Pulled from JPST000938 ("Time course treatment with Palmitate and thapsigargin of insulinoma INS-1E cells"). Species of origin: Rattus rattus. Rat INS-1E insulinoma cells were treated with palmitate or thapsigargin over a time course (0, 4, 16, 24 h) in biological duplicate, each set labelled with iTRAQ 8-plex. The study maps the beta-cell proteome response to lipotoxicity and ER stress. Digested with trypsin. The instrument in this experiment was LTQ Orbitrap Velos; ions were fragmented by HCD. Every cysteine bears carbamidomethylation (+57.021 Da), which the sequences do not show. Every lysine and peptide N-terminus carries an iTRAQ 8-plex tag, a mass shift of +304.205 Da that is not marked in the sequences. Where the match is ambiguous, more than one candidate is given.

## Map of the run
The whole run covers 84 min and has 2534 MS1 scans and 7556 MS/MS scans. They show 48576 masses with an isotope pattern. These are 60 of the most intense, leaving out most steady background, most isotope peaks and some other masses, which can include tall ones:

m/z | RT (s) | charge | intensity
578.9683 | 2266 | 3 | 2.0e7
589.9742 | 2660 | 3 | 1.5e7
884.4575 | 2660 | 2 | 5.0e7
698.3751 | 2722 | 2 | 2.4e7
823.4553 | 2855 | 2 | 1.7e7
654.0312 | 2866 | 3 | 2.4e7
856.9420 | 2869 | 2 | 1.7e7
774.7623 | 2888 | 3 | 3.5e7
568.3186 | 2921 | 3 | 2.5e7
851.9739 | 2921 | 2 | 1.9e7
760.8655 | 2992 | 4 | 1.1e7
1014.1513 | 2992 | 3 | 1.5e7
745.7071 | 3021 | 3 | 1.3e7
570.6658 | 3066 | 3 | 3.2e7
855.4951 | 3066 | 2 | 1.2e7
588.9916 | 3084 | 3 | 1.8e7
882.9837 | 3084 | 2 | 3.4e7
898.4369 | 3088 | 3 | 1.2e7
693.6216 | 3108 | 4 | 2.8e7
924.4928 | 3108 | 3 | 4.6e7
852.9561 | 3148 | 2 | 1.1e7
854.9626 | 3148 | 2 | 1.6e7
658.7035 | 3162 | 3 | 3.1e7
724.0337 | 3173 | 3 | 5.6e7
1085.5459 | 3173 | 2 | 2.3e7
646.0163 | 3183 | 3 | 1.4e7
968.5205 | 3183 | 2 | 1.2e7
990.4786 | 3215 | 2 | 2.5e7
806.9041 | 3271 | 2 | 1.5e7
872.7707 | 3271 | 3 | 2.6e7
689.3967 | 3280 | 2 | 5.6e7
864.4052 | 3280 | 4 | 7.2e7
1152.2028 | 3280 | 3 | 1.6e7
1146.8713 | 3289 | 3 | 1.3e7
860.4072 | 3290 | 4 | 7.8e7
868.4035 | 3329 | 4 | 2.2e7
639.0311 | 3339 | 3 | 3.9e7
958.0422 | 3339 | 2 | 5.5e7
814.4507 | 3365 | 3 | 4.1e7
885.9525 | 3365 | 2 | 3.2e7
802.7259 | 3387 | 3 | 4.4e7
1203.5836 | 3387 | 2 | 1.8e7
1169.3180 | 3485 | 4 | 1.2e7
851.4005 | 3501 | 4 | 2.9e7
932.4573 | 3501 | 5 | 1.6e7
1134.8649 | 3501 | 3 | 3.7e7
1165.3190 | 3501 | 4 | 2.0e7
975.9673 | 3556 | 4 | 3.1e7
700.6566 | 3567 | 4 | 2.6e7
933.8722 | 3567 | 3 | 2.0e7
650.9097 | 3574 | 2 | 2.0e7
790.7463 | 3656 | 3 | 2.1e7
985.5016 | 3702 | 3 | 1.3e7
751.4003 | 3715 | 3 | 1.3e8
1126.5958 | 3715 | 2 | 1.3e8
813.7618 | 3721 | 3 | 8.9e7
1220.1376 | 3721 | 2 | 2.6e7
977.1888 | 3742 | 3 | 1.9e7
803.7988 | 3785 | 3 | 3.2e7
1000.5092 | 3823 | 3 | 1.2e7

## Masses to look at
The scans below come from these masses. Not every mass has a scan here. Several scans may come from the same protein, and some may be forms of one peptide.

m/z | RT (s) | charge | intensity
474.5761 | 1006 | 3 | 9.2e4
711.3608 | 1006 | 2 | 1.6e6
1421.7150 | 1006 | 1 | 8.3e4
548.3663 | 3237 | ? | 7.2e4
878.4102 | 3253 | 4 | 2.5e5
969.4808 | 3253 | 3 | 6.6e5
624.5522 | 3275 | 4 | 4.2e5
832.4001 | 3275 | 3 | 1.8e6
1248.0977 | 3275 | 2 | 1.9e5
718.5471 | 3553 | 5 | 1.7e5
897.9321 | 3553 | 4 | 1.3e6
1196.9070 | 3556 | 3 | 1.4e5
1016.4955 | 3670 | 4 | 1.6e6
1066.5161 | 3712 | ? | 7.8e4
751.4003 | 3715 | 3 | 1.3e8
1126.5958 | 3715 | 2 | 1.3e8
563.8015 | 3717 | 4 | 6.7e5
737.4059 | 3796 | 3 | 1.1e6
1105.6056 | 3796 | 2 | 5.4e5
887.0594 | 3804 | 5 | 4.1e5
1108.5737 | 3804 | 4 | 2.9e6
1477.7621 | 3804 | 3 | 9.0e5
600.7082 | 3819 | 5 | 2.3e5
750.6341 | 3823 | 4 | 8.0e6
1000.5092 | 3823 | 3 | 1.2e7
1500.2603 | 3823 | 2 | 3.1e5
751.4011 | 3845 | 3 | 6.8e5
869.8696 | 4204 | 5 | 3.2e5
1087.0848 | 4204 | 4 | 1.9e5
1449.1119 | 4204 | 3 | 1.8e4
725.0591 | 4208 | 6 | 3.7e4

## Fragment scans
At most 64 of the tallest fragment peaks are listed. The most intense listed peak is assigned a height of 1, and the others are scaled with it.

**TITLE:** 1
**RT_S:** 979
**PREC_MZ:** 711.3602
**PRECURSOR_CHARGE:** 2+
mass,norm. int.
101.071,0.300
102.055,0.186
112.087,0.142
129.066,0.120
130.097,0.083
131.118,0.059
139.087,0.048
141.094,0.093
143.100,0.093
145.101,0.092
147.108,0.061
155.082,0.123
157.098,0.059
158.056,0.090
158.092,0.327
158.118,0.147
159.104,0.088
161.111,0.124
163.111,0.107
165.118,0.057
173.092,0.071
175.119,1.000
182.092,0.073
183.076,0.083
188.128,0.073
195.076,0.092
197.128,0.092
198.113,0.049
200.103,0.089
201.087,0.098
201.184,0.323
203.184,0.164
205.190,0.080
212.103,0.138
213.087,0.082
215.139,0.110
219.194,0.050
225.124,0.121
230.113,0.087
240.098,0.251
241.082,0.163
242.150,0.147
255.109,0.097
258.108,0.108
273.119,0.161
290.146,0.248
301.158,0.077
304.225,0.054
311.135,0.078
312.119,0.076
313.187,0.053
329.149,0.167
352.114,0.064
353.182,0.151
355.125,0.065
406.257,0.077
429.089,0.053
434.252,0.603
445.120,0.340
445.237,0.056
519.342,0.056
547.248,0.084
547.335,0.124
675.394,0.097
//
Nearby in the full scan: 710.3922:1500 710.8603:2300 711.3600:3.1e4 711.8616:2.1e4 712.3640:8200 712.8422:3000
Fragment matches:
imm Q	101.071
imm E	102.055
imm R-NH3	112.087
y1-NH3	158.092
y1	175.119
y2-NH3	273.119
y2	290.146
int. QAE-H2O	311.135
int. LQA	313.187
int. QAE	329.149
a1	406.257
b1	434.252
a2	519.342
y4	547.248
b2	547.335
b3	675.394
Candidate peptides: {"ELQAEQEDR": "99%"}
From: Vigilin (Hdlbp, Q9Z1A6, Rattus norvegicus)

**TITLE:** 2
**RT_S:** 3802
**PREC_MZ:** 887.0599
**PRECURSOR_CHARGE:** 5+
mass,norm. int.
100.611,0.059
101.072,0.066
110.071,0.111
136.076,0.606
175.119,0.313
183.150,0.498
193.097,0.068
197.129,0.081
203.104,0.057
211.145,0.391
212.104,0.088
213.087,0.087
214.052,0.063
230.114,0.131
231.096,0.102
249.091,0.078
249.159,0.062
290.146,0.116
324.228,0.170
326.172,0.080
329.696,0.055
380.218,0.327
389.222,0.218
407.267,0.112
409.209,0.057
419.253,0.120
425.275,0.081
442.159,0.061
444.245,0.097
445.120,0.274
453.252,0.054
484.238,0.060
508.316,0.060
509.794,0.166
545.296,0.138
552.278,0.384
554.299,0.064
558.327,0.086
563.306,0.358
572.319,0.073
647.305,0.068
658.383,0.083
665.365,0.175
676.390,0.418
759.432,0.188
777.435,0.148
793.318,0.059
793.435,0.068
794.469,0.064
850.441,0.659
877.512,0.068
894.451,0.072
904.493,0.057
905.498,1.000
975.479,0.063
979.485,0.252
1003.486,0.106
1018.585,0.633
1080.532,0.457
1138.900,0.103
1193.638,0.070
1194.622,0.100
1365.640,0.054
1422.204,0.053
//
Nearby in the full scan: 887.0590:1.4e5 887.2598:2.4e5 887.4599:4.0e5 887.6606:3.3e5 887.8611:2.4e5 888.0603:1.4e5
Fragment matches:
imm Q	101.072
imm H	110.071
imm Y	136.076
y1	175.119
int. IP-CO	183.150
int. TE-CO	203.104
int. IP	211.145
int. PN	212.104
int. PD	213.087
int. TQ	230.114
int. TE	231.096
int. TM[Oxidation]	249.091
y2	290.146
int. IPI	324.228
int. IPD	326.172
y3	389.222
b1	419.253
int. PILT	425.275
int. PNDD	442.159
int. PDLTG	484.238
b3-H2O	545.296
y4	552.278
b3	563.306
int. PILTM[Oxidation]	572.319
int. PDLTGY	647.305
b4-H2O	658.383
y5	665.365
b4	676.390
b5-H2O	759.432
b5	777.435
y6	793.435
y7	850.441
a6	877.512
b6	905.498
y8	979.485
b7	1018.585
y9	1080.532
y10	1193.638
y10 iso1	1194.622
Candidate peptides: {"NGSITQIPILTM[Oxidation]PNDDITHPIPDLTGYITEGQIYVDR": "90%"}
From: V-type proton ATPase subunit B, brain isoform (Atp6v1b2, P62815, Rattus norvegicus)

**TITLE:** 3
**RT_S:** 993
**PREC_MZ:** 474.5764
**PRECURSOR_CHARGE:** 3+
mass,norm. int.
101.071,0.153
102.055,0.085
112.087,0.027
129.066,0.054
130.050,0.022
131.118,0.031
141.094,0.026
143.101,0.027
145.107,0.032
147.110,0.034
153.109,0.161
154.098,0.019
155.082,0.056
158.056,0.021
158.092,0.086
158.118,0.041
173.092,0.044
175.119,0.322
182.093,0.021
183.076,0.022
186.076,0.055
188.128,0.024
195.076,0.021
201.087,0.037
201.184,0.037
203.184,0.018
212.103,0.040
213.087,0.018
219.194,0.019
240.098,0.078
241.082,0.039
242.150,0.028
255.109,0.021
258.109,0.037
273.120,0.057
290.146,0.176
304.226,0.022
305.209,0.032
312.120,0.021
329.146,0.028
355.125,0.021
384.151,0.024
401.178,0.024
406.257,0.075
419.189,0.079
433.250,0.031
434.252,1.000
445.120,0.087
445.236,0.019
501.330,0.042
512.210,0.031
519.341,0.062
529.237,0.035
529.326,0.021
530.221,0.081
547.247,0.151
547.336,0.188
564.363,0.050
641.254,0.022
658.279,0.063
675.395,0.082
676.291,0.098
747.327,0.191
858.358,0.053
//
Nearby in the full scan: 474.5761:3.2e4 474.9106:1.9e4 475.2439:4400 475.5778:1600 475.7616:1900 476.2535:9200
Same neutral mass as scan 1, at another charge and at about the same time. The peaks in common include that scan's b1, b2, b3, y1, y2 and y4.
Fragment matches:
imm Q	101.071
imm E	102.055
imm R-NH3	112.087
y1-NH3	158.092
int. AE-CO	173.092
y1	175.119
int. AE-H2O	183.076
int. AE	201.087
int. EQ-H2O	240.098
int. LQ	242.150
int. EQ	258.109
y2-NH3	273.120
y2	290.146
cleaved tag	305.209
int. QAE	329.146
y3-H2O	401.178
a1	406.257
y3	419.189
b1	434.252
a2	519.341
y4-H2O	529.237
b2-H2O	529.326
y4-NH3	530.221
y4	547.247
b2	547.336
y5-H2O	658.279
b3	675.395
y5	676.291
y6	747.327
y7-NH3	858.358
Candidate peptides: {"ELQAEQEDR": "99%"}
From: Vigilin (Hdlbp, Q9Z1A6, Rattus norvegicus)

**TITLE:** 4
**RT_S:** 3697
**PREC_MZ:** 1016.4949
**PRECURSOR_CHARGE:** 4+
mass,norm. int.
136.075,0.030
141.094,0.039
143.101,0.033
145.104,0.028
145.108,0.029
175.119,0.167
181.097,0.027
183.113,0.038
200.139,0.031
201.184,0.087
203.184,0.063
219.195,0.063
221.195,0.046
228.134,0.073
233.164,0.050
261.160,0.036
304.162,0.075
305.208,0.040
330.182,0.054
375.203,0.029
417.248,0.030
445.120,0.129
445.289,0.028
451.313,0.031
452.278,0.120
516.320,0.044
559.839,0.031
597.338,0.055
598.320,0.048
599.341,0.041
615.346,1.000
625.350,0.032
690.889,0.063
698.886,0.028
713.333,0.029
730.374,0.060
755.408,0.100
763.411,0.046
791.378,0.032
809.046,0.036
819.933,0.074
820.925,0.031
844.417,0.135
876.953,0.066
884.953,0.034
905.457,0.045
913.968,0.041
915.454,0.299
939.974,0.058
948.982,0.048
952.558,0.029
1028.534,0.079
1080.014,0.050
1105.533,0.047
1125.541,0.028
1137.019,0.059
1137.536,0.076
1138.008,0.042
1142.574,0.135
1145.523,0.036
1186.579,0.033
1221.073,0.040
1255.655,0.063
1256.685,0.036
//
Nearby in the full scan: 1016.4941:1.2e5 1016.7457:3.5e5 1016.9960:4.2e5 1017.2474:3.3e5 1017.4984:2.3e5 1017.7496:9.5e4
Fragment matches:
y1	175.119
int. LN-CO	200.139
int. LN	228.134
int. LF-CO	233.164
int. LF	261.160
y2	304.162
cleaved tag	305.208
int. FLN	375.203
y3	417.248
b1	452.278
b3++	516.320
b4++	559.839
y5-H2O	597.338
y5-NH3	598.320
b2	599.341
y5	615.346
b6++	690.889
y6-NH3	713.333
y6	730.374
b7++	755.408
b8++	819.933
y7	844.417
b9++	876.953
b10++	905.457
y8	915.454
b11-H2O++	939.974
b11++	948.982
y9	1028.534
y10-NH3	1125.541
y10	1142.574
y11	1255.655
Candidate peptides: {"FFKSDFEENGSM[Dioxidation]DNVCLFLNLANDPTIER": "80%"}
From: V-type proton ATPase subunit B, brain isoform (Atp6v1b2, P62815, Rattus norvegicus), if the peptide is right

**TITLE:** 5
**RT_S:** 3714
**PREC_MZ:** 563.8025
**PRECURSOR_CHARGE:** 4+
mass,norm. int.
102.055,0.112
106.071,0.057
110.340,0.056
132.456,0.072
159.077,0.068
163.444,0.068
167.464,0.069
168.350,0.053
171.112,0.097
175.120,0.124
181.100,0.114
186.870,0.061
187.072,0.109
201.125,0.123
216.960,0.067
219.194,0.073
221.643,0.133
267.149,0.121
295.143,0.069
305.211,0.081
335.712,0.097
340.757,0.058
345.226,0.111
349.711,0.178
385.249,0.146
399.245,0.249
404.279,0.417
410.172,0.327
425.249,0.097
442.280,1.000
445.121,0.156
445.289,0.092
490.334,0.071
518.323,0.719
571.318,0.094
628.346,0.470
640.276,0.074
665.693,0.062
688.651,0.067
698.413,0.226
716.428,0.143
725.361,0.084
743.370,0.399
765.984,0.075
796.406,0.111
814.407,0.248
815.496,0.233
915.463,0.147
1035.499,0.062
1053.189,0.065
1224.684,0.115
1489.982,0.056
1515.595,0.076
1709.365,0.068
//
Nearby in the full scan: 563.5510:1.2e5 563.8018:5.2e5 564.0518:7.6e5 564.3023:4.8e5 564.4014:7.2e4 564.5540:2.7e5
Fragment matches:
imm E	102.055
int. AD-CO	159.077
int. LG	171.112
y1	175.120
int. AD	187.072
int. TV	201.125
y4++	221.643
int. FF-CO	267.149
int. FF	295.143
cleaved tag	305.211
y3	345.226
b1	404.279
int. FFD	410.172
y4-NH3	425.249
y4	442.280
a2	490.334
b2	518.323
y5	571.318
y6	628.346
b4-H2O	698.413
b4	716.428
y7-H2O	725.361
y7	743.370
y8-H2O	796.406
y8	814.407
b5	815.496
y9	915.463
Candidate peptides: {"VNPTVFFDITADGEPLGR": "99%"}
From: Peptidyl-prolyl cis-trans isomerase A (Ppia, P10111, Rattus norvegicus)

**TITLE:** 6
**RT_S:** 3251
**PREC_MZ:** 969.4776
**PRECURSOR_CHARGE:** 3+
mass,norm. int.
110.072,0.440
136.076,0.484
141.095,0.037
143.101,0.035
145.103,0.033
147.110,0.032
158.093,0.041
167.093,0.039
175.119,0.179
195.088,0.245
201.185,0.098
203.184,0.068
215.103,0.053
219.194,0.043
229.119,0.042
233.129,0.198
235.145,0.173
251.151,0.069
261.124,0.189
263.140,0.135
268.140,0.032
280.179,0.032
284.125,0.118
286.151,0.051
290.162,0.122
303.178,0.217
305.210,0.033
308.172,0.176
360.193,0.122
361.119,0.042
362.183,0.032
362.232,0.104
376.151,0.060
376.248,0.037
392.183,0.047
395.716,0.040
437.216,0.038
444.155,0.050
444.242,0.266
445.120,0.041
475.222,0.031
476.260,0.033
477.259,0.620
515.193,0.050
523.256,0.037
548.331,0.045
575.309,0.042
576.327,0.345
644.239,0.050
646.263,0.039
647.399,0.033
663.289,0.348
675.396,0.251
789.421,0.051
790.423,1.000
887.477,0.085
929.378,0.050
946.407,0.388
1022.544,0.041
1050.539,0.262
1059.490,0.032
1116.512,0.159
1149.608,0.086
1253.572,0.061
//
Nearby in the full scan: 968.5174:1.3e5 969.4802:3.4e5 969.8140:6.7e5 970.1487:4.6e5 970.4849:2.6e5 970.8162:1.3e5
Fragment matches:
imm H	110.072
imm Y	136.076
y1-NH3	158.093
int. HG-CO	167.093
y1	175.119
int. HG	195.088
int. DV	215.103
int. VE	229.119
int. PY-CO	233.129
int. YV-CO	235.145
int. IH	251.151
int. PY	261.124
int. YV	263.140
int. PAD	284.125
y2-NH3	286.151
y2	303.178
cleaved tag	305.210
int. IHG	308.172
int. PYV	360.193
int. CAE	361.119
b1	362.232
int. DPY	376.151
int. YVE	392.183
int. EIHG	437.216
int. PADC	444.155
int. VDPY	475.222
b2	477.259
int. PADCA	515.193
int. PYVY	523.256
a3	548.331
b3	576.327
int. PADCAE	644.239
y5-NH3	646.263
a4	647.399
y5	663.289
b4	675.396
b5	790.423
b6	887.477
y8-NH3	929.378
y8	946.407
a7	1022.544
b7	1050.539
y9	1059.490
y10	1116.512
b8	1149.608
y11	1253.572
Candidate peptides: {"GDVVDPYVYVEIHGIPADCAEQR": "99%"}
From: Phosphoinositide phospholipase C (Plcl2, F1M324, Rattus norvegicus)

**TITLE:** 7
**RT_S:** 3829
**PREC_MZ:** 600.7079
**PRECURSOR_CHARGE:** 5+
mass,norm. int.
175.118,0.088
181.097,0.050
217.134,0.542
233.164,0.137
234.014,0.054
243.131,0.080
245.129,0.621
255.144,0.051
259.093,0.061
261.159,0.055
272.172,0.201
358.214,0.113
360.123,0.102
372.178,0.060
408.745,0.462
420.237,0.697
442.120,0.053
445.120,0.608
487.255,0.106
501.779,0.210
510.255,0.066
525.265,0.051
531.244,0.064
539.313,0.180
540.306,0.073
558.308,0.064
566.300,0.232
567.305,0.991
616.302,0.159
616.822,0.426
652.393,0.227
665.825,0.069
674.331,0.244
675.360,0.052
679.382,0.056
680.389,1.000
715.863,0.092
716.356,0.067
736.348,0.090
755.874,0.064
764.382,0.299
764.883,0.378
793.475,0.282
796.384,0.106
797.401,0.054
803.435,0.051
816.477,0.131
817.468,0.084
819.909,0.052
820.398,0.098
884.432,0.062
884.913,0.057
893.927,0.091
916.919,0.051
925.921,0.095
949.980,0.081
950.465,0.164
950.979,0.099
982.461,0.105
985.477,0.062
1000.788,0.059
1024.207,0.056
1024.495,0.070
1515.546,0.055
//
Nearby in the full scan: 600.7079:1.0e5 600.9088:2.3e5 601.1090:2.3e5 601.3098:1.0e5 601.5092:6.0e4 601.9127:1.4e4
Fragment matches:
y1	175.118
int. PF-CO	217.134
int. FL-CO	233.164
int. LE	243.131
int. PF	245.129
y2-NH3	255.144
int. EE	259.093
int. FL	261.159
y2	272.172
int. LPF	358.214
int. PM[Oxidation]D	360.123
int. LEE	372.178
y6++	408.745
b1	420.237
int. PFLE	487.255
y8++	501.779
y13+++	531.244
a2	539.313
y4-NH3	558.308
y9++	566.300
b2	567.305
int. PFLEE	616.302
y10++	616.822
a3	652.393
y11-NH3++	665.825
y11++	674.331
b3	680.389
y18+++	736.348
y13-CH4SO++	764.382
y13-CH4SO++ iso1	764.883
b4	793.475
y13++	796.384
y6	816.477
y6 iso1	817.468
y15-NH3++	916.919
Candidate peptides: {"DFLLPFLEEPM[Oxidation]DTEADLQFRPR": "99%"}
From: 26S proteasome non-ATPase regulatory subunit 3 (Psmd3, A6HIT6, Rattus norvegicus)

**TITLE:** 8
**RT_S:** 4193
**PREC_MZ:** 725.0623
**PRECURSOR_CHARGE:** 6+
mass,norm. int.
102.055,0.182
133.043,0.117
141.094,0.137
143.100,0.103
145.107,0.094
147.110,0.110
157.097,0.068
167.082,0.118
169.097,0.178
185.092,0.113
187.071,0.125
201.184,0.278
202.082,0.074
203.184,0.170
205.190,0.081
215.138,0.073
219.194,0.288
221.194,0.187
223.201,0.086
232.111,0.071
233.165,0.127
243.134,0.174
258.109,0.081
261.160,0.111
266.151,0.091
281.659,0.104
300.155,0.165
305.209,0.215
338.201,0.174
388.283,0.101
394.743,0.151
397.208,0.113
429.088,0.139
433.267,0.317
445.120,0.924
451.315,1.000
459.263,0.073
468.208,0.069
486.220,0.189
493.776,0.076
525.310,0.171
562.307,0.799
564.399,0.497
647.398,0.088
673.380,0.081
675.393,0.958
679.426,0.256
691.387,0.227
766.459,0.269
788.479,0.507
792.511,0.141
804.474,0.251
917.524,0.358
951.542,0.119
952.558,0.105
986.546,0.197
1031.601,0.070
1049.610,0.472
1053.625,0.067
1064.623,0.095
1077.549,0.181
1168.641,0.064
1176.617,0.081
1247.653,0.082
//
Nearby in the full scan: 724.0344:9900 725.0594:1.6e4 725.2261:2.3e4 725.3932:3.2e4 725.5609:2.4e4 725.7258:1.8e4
Fragment matches:
imm E	102.055
imm C(cam)	133.043
int. PS-CO	157.097
int. PS-H2O	167.082
int. PS	185.092
int. GE	187.071
int. NS	202.082
int. EL-CO	215.138
int. LF-CO	233.165
int. EL	243.134
int. EQ	258.109
int. LF	261.160
int. LGE	300.155
cleaved tag	305.209
b1	433.267
y1	451.315
int. DEQL	486.220
y7++	525.310
b2	562.307
y2	564.399
a3	647.398
int. EEK-H2O	673.380
b3	675.393
y3	679.426
int. EEK	691.387
y4	766.459
b4	788.479
int. LEEK	804.474
b5	917.524
y6	952.558
y7-H2O	1031.601
y7	1049.610
b6	1077.549
b7	1176.617
b8	1247.653
Candidate peptides: {"QELIECVANSDEQLGELFLEEKIPSVSDLK": "90%"}
From: Elongation factor G, mitochondrial (Gfm1, Q07803, Rattus norvegicus)

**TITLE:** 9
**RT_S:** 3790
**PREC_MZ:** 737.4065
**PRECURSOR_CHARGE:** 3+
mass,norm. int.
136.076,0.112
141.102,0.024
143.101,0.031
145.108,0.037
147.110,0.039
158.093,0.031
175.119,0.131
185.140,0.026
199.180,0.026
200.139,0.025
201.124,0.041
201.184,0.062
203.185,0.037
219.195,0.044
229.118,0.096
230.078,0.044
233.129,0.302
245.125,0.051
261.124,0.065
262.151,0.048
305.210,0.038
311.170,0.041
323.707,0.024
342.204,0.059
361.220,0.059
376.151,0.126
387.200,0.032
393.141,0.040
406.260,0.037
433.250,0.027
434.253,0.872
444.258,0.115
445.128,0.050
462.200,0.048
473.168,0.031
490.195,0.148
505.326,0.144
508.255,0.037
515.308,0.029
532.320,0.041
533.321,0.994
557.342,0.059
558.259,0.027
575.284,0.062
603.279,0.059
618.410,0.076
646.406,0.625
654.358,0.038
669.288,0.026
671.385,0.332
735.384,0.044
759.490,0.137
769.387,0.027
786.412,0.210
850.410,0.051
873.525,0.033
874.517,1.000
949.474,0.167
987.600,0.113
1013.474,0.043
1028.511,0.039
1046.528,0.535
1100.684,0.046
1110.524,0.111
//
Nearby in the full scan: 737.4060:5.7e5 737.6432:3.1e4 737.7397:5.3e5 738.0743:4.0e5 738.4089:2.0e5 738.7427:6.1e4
Fragment matches:
imm Y	136.076
y1-NH3	158.093
y1	175.119
int. LD-CO	201.124
int. LD	229.118
int. DN	230.078
int. PY-CO	233.129
y2-NH3	245.125
int. PY	261.124
y2	262.151
cleaved tag	305.210
y5++	311.170
int. ILD	342.204
y3	361.220
int. PYD	376.151
int. YDN	393.141
a1	406.260
b1	434.253
y4-CH4SO	444.258
int. PYDN	490.195
a2	505.326
y4	508.255
b2-H2O	515.308
b2	533.321
y5-CH4SO	557.342
int. PYDNI	603.279
a3	618.410
b3	646.406
y6-CH4SO	671.385
y6	735.384
b4	759.490
y7-CH4SO	786.412
y7	850.410
b5	874.517
y8-CH4SO	949.474
b6	987.600
y8	1013.474
y9-CH4SO	1046.528
b7	1100.684
y9	1110.524
Candidate peptides: {"EVILDLIPYDNIM[Oxidation]VSR": "99%"}
From: Sulfhydryl oxidase (Qsox2, D3ZP13, Rattus norvegicus)

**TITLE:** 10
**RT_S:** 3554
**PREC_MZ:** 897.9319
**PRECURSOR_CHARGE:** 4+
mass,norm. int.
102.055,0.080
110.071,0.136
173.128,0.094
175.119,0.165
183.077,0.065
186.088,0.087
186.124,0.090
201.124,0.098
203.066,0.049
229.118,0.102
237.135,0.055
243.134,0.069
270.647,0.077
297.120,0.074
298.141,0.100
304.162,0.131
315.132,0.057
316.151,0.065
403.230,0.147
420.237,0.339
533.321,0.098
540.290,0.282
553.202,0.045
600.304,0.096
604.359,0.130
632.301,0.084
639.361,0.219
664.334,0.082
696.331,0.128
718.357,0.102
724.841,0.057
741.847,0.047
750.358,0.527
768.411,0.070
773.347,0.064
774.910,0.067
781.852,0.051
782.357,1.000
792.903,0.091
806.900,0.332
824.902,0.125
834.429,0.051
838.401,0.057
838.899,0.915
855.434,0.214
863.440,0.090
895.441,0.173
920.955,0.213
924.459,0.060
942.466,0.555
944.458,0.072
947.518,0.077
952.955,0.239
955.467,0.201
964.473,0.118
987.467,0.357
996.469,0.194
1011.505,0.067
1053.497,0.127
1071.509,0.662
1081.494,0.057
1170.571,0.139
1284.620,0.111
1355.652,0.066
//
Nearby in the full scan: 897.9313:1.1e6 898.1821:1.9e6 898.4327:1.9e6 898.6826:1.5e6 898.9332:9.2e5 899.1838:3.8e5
Fragment matches:
imm E	102.055
imm H	110.071
int. SI-CO	173.128
y1	175.119
int. QG	186.088
int. SI	201.124
int. DS	203.066
int. DL	229.118
int. VH	237.135
int. IE	243.134
y4++	270.647
int. EAN-H2O	297.120
int. IDS-H2O	298.141
y2	304.162
int. EAN	315.132
int. IDS	316.151
y3	403.230
b1	420.237
b2	533.321
y4	540.290
b3	604.359
b8++	632.301
y5	639.361
b9++	696.331
b10++	724.841
y6	768.411
b11-H2O++	773.347
b11++	782.357
b5-CH4SO	834.429
y7-NH3	838.401
b12++	838.899
y7	855.434
b13++	895.441
y8-H2O	924.459
y8	942.466
b6-CH4SO	947.518
b14++	952.955
b15-H2O++	987.467
b15++	996.469
b6	1011.505
y9-H2O	1053.497
y9	1071.509
y10	1170.571
y11	1284.620
y12	1355.652
Candidate peptides: {"DLAM[Oxidation]M[Oxidation]IHDQGDLIDSIEANVESSEVHVER": "99%"}
From: Syntaxin-12 (Stx12, G3V7P1, Rattus norvegicus)

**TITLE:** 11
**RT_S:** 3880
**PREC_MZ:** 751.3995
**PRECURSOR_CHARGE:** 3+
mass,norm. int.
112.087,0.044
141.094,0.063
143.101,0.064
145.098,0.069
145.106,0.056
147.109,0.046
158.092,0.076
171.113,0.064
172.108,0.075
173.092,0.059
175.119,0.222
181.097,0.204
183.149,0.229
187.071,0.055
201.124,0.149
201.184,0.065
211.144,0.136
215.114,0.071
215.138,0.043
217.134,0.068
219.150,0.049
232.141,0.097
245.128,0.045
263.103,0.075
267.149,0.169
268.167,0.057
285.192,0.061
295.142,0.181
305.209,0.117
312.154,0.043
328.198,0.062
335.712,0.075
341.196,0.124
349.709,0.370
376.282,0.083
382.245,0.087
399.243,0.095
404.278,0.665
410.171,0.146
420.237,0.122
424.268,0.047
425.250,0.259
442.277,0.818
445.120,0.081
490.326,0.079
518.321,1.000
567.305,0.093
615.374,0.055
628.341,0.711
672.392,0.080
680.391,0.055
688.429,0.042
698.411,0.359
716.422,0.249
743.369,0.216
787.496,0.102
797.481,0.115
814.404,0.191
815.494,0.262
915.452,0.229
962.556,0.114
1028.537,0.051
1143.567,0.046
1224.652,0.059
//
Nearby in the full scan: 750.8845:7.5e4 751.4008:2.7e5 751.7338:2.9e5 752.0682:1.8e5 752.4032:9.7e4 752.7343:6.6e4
Same neutral mass as scan 5, at another charge, but 3 min later. The peaks in common include that scan's b4, b5, y1, y4, y6, y7, y8 and y9.
Fragment matches:
imm R-NH3	112.087
int. TA-CO	145.098
y1-NH3	158.092
int. LG	171.113
int. TA	173.092
y1	175.119
int. PL-CO	183.149
int. AD	187.071
int. TV	201.124
int. PL	211.144
y2-NH3	215.114
int. IT	215.138
y2	232.141
int. FD	263.103
int. FF-CO	267.149
int. PLG	268.167
int. FF	295.142
cleaved tag	305.209
y3-NH3	328.198
a1	376.282
b1	404.278
int. FFD	410.171
y4-H2O	424.268
y4-NH3	425.250
y4	442.277
a2	490.326
b2	518.321
b3	615.374
y6	628.341
a4	688.429
b4-H2O	698.411
b4	716.422
y7	743.369
a5	787.496
b5-H2O	797.481
y8	814.404
b5	815.494
y9	915.452
b6	962.556
y10	1028.537
y11	1143.567
b8	1224.652
Candidate peptides: {"VNPTVFFDITADGEPLGR": "99%"}
From: Peptidyl-prolyl cis-trans isomerase A (Ppia, P10111, Rattus norvegicus)

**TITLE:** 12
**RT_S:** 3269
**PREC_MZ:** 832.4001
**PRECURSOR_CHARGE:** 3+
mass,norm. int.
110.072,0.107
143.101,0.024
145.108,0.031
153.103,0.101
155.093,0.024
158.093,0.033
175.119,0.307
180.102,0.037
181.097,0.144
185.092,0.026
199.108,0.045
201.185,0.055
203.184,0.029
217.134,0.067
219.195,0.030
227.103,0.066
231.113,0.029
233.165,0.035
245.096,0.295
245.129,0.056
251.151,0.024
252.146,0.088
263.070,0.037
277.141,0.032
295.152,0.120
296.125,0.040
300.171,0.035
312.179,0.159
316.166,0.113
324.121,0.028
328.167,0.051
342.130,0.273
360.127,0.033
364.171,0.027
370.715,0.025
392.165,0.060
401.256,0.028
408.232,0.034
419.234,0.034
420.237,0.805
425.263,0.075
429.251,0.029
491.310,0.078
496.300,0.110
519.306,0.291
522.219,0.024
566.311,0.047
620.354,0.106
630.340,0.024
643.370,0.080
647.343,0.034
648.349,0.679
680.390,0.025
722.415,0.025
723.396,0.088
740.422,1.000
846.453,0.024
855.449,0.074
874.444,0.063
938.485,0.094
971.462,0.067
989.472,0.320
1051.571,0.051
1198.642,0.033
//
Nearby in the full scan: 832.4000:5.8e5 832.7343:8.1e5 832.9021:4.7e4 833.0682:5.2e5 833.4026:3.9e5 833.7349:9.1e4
Fragment matches:
imm H	110.072
y1-NH3	158.093
y1	175.119
int. EP-CO	199.108
int. PF-CO	217.134
int. EP	227.103
int. PM[Oxidation]	245.096
int. PF	245.129
int. IH	251.151
int. M[Oxidation]D	263.070
y2-NH3	295.152
y2	312.179
int. PFA	316.166
int. PED-H2O	324.121
int. PED	342.130
int. DPM[Oxidation]	360.127
y6++	370.715
int. PM[Oxidation]F	392.165
y3-NH3	408.232
b1	420.237
y3	425.263
int. PFAI	429.251
a2	491.310
y4	496.300
b2	519.306
int. PFAIH	566.311
a3	620.354
b3-H2O	630.340
y5	643.370
b3	648.349
y6-NH3	723.396
y6	740.422
a5	846.453
y7	855.449
b5	874.444
y8-CH4SO	938.485
b6-H2O	971.462
b6	989.472
y9-CH4SO	1051.571
y10-CH4SO	1198.642
Candidate peptides: {"DVEPEDPM[Oxidation]FLM[Oxidation]DPFAIHR": "99%"}
From: Myeloid leukemia factor 2 (Mlf2, A0ABK0LWT5, Rattus norvegicus)

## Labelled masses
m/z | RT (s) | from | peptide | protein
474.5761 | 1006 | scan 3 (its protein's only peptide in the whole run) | ELQAEQEDR | Hdlbp (rests on one peptide)
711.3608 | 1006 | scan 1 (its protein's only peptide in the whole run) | ELQAEQEDR | Hdlbp (rests on one peptide)
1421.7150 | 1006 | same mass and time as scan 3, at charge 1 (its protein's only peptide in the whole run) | ELQAEQEDR | Hdlbp (rests on one peptide)
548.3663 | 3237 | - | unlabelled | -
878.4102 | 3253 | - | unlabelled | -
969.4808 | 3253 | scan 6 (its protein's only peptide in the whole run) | GDVVDPYVYVEIHGIPADCAEQR | Plcl2 (rests on one peptide)
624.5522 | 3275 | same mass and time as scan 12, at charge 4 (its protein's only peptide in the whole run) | DVEPEDPM[Oxidation]FLM[Oxidation]DPFAIHR | Mlf2 (rests on one peptide)
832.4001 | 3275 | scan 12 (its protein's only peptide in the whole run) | DVEPEDPM[Oxidation]FLM[Oxidation]DPFAIHR | Mlf2 (rests on one peptide)
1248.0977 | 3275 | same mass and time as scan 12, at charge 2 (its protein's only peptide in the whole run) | DVEPEDPM[Oxidation]FLM[Oxidation]DPFAIHR | Mlf2 (rests on one peptide)
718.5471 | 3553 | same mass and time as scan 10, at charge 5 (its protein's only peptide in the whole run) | DLAM[Oxidation]M[Oxidation]IHDQGDLIDSIEANVESSEVHVER | Stx12 (rests on one peptide)
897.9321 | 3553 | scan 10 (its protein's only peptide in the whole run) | DLAM[Oxidation]M[Oxidation]IHDQGDLIDSIEANVESSEVHVER | Stx12 (rests on one peptide)
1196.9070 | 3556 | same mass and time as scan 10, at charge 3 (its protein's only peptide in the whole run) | DLAM[Oxidation]M[Oxidation]IHDQGDLIDSIEANVESSEVHVER | Stx12 (rests on one peptide)
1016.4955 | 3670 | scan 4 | FFKSDFEENGSM[Dioxidation]DNVCLFLNLANDPTIER (uncertain) | Atp6v1b2, if the peptide is right
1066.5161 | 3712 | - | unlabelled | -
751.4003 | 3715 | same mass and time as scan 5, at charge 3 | VNPTVFFDITADGEPLGR | Ppia
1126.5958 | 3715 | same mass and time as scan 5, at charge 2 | VNPTVFFDITADGEPLGR | Ppia
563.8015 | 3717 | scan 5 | VNPTVFFDITADGEPLGR | Ppia
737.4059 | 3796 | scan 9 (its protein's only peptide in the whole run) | EVILDLIPYDNIM[Oxidation]VSR | Qsox2 (rests on one peptide)
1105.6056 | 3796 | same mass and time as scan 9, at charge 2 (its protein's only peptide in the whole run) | EVILDLIPYDNIM[Oxidation]VSR | Qsox2 (rests on one peptide)
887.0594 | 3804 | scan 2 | NGSITQIPILTM[Oxidation]PNDDITHPIPDLTGYITEGQIYVDR | Atp6v1b2
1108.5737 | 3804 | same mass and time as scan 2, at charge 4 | NGSITQIPILTM[Oxidation]PNDDITHPIPDLTGYITEGQIYVDR | Atp6v1b2
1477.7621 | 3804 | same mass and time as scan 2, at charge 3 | NGSITQIPILTM[Oxidation]PNDDITHPIPDLTGYITEGQIYVDR | Atp6v1b2
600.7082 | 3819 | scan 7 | DFLLPFLEEPM[Oxidation]DTEADLQFRPR | Psmd3
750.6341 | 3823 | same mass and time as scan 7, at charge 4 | DFLLPFLEEPM[Oxidation]DTEADLQFRPR | Psmd3
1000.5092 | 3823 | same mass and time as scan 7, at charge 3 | DFLLPFLEEPM[Oxidation]DTEADLQFRPR | Psmd3
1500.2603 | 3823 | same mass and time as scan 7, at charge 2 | DFLLPFLEEPM[Oxidation]DTEADLQFRPR | Psmd3
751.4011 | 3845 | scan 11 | VNPTVFFDITADGEPLGR | Ppia
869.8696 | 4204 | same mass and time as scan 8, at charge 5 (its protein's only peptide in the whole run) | QELIECVANSDEQLGELFLEEKIPSVSDLK | Gfm1 (rests on one peptide)
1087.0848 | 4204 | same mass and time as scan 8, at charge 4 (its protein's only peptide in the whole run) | QELIECVANSDEQLGELFLEEKIPSVSDLK | Gfm1 (rests on one peptide)
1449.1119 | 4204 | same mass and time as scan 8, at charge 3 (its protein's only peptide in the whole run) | QELIECVANSDEQLGELFLEEKIPSVSDLK | Gfm1 (rests on one peptide)
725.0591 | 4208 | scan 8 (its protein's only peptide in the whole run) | QELIECVANSDEQLGELFLEEKIPSVSDLK | Gfm1 (rests on one peptide)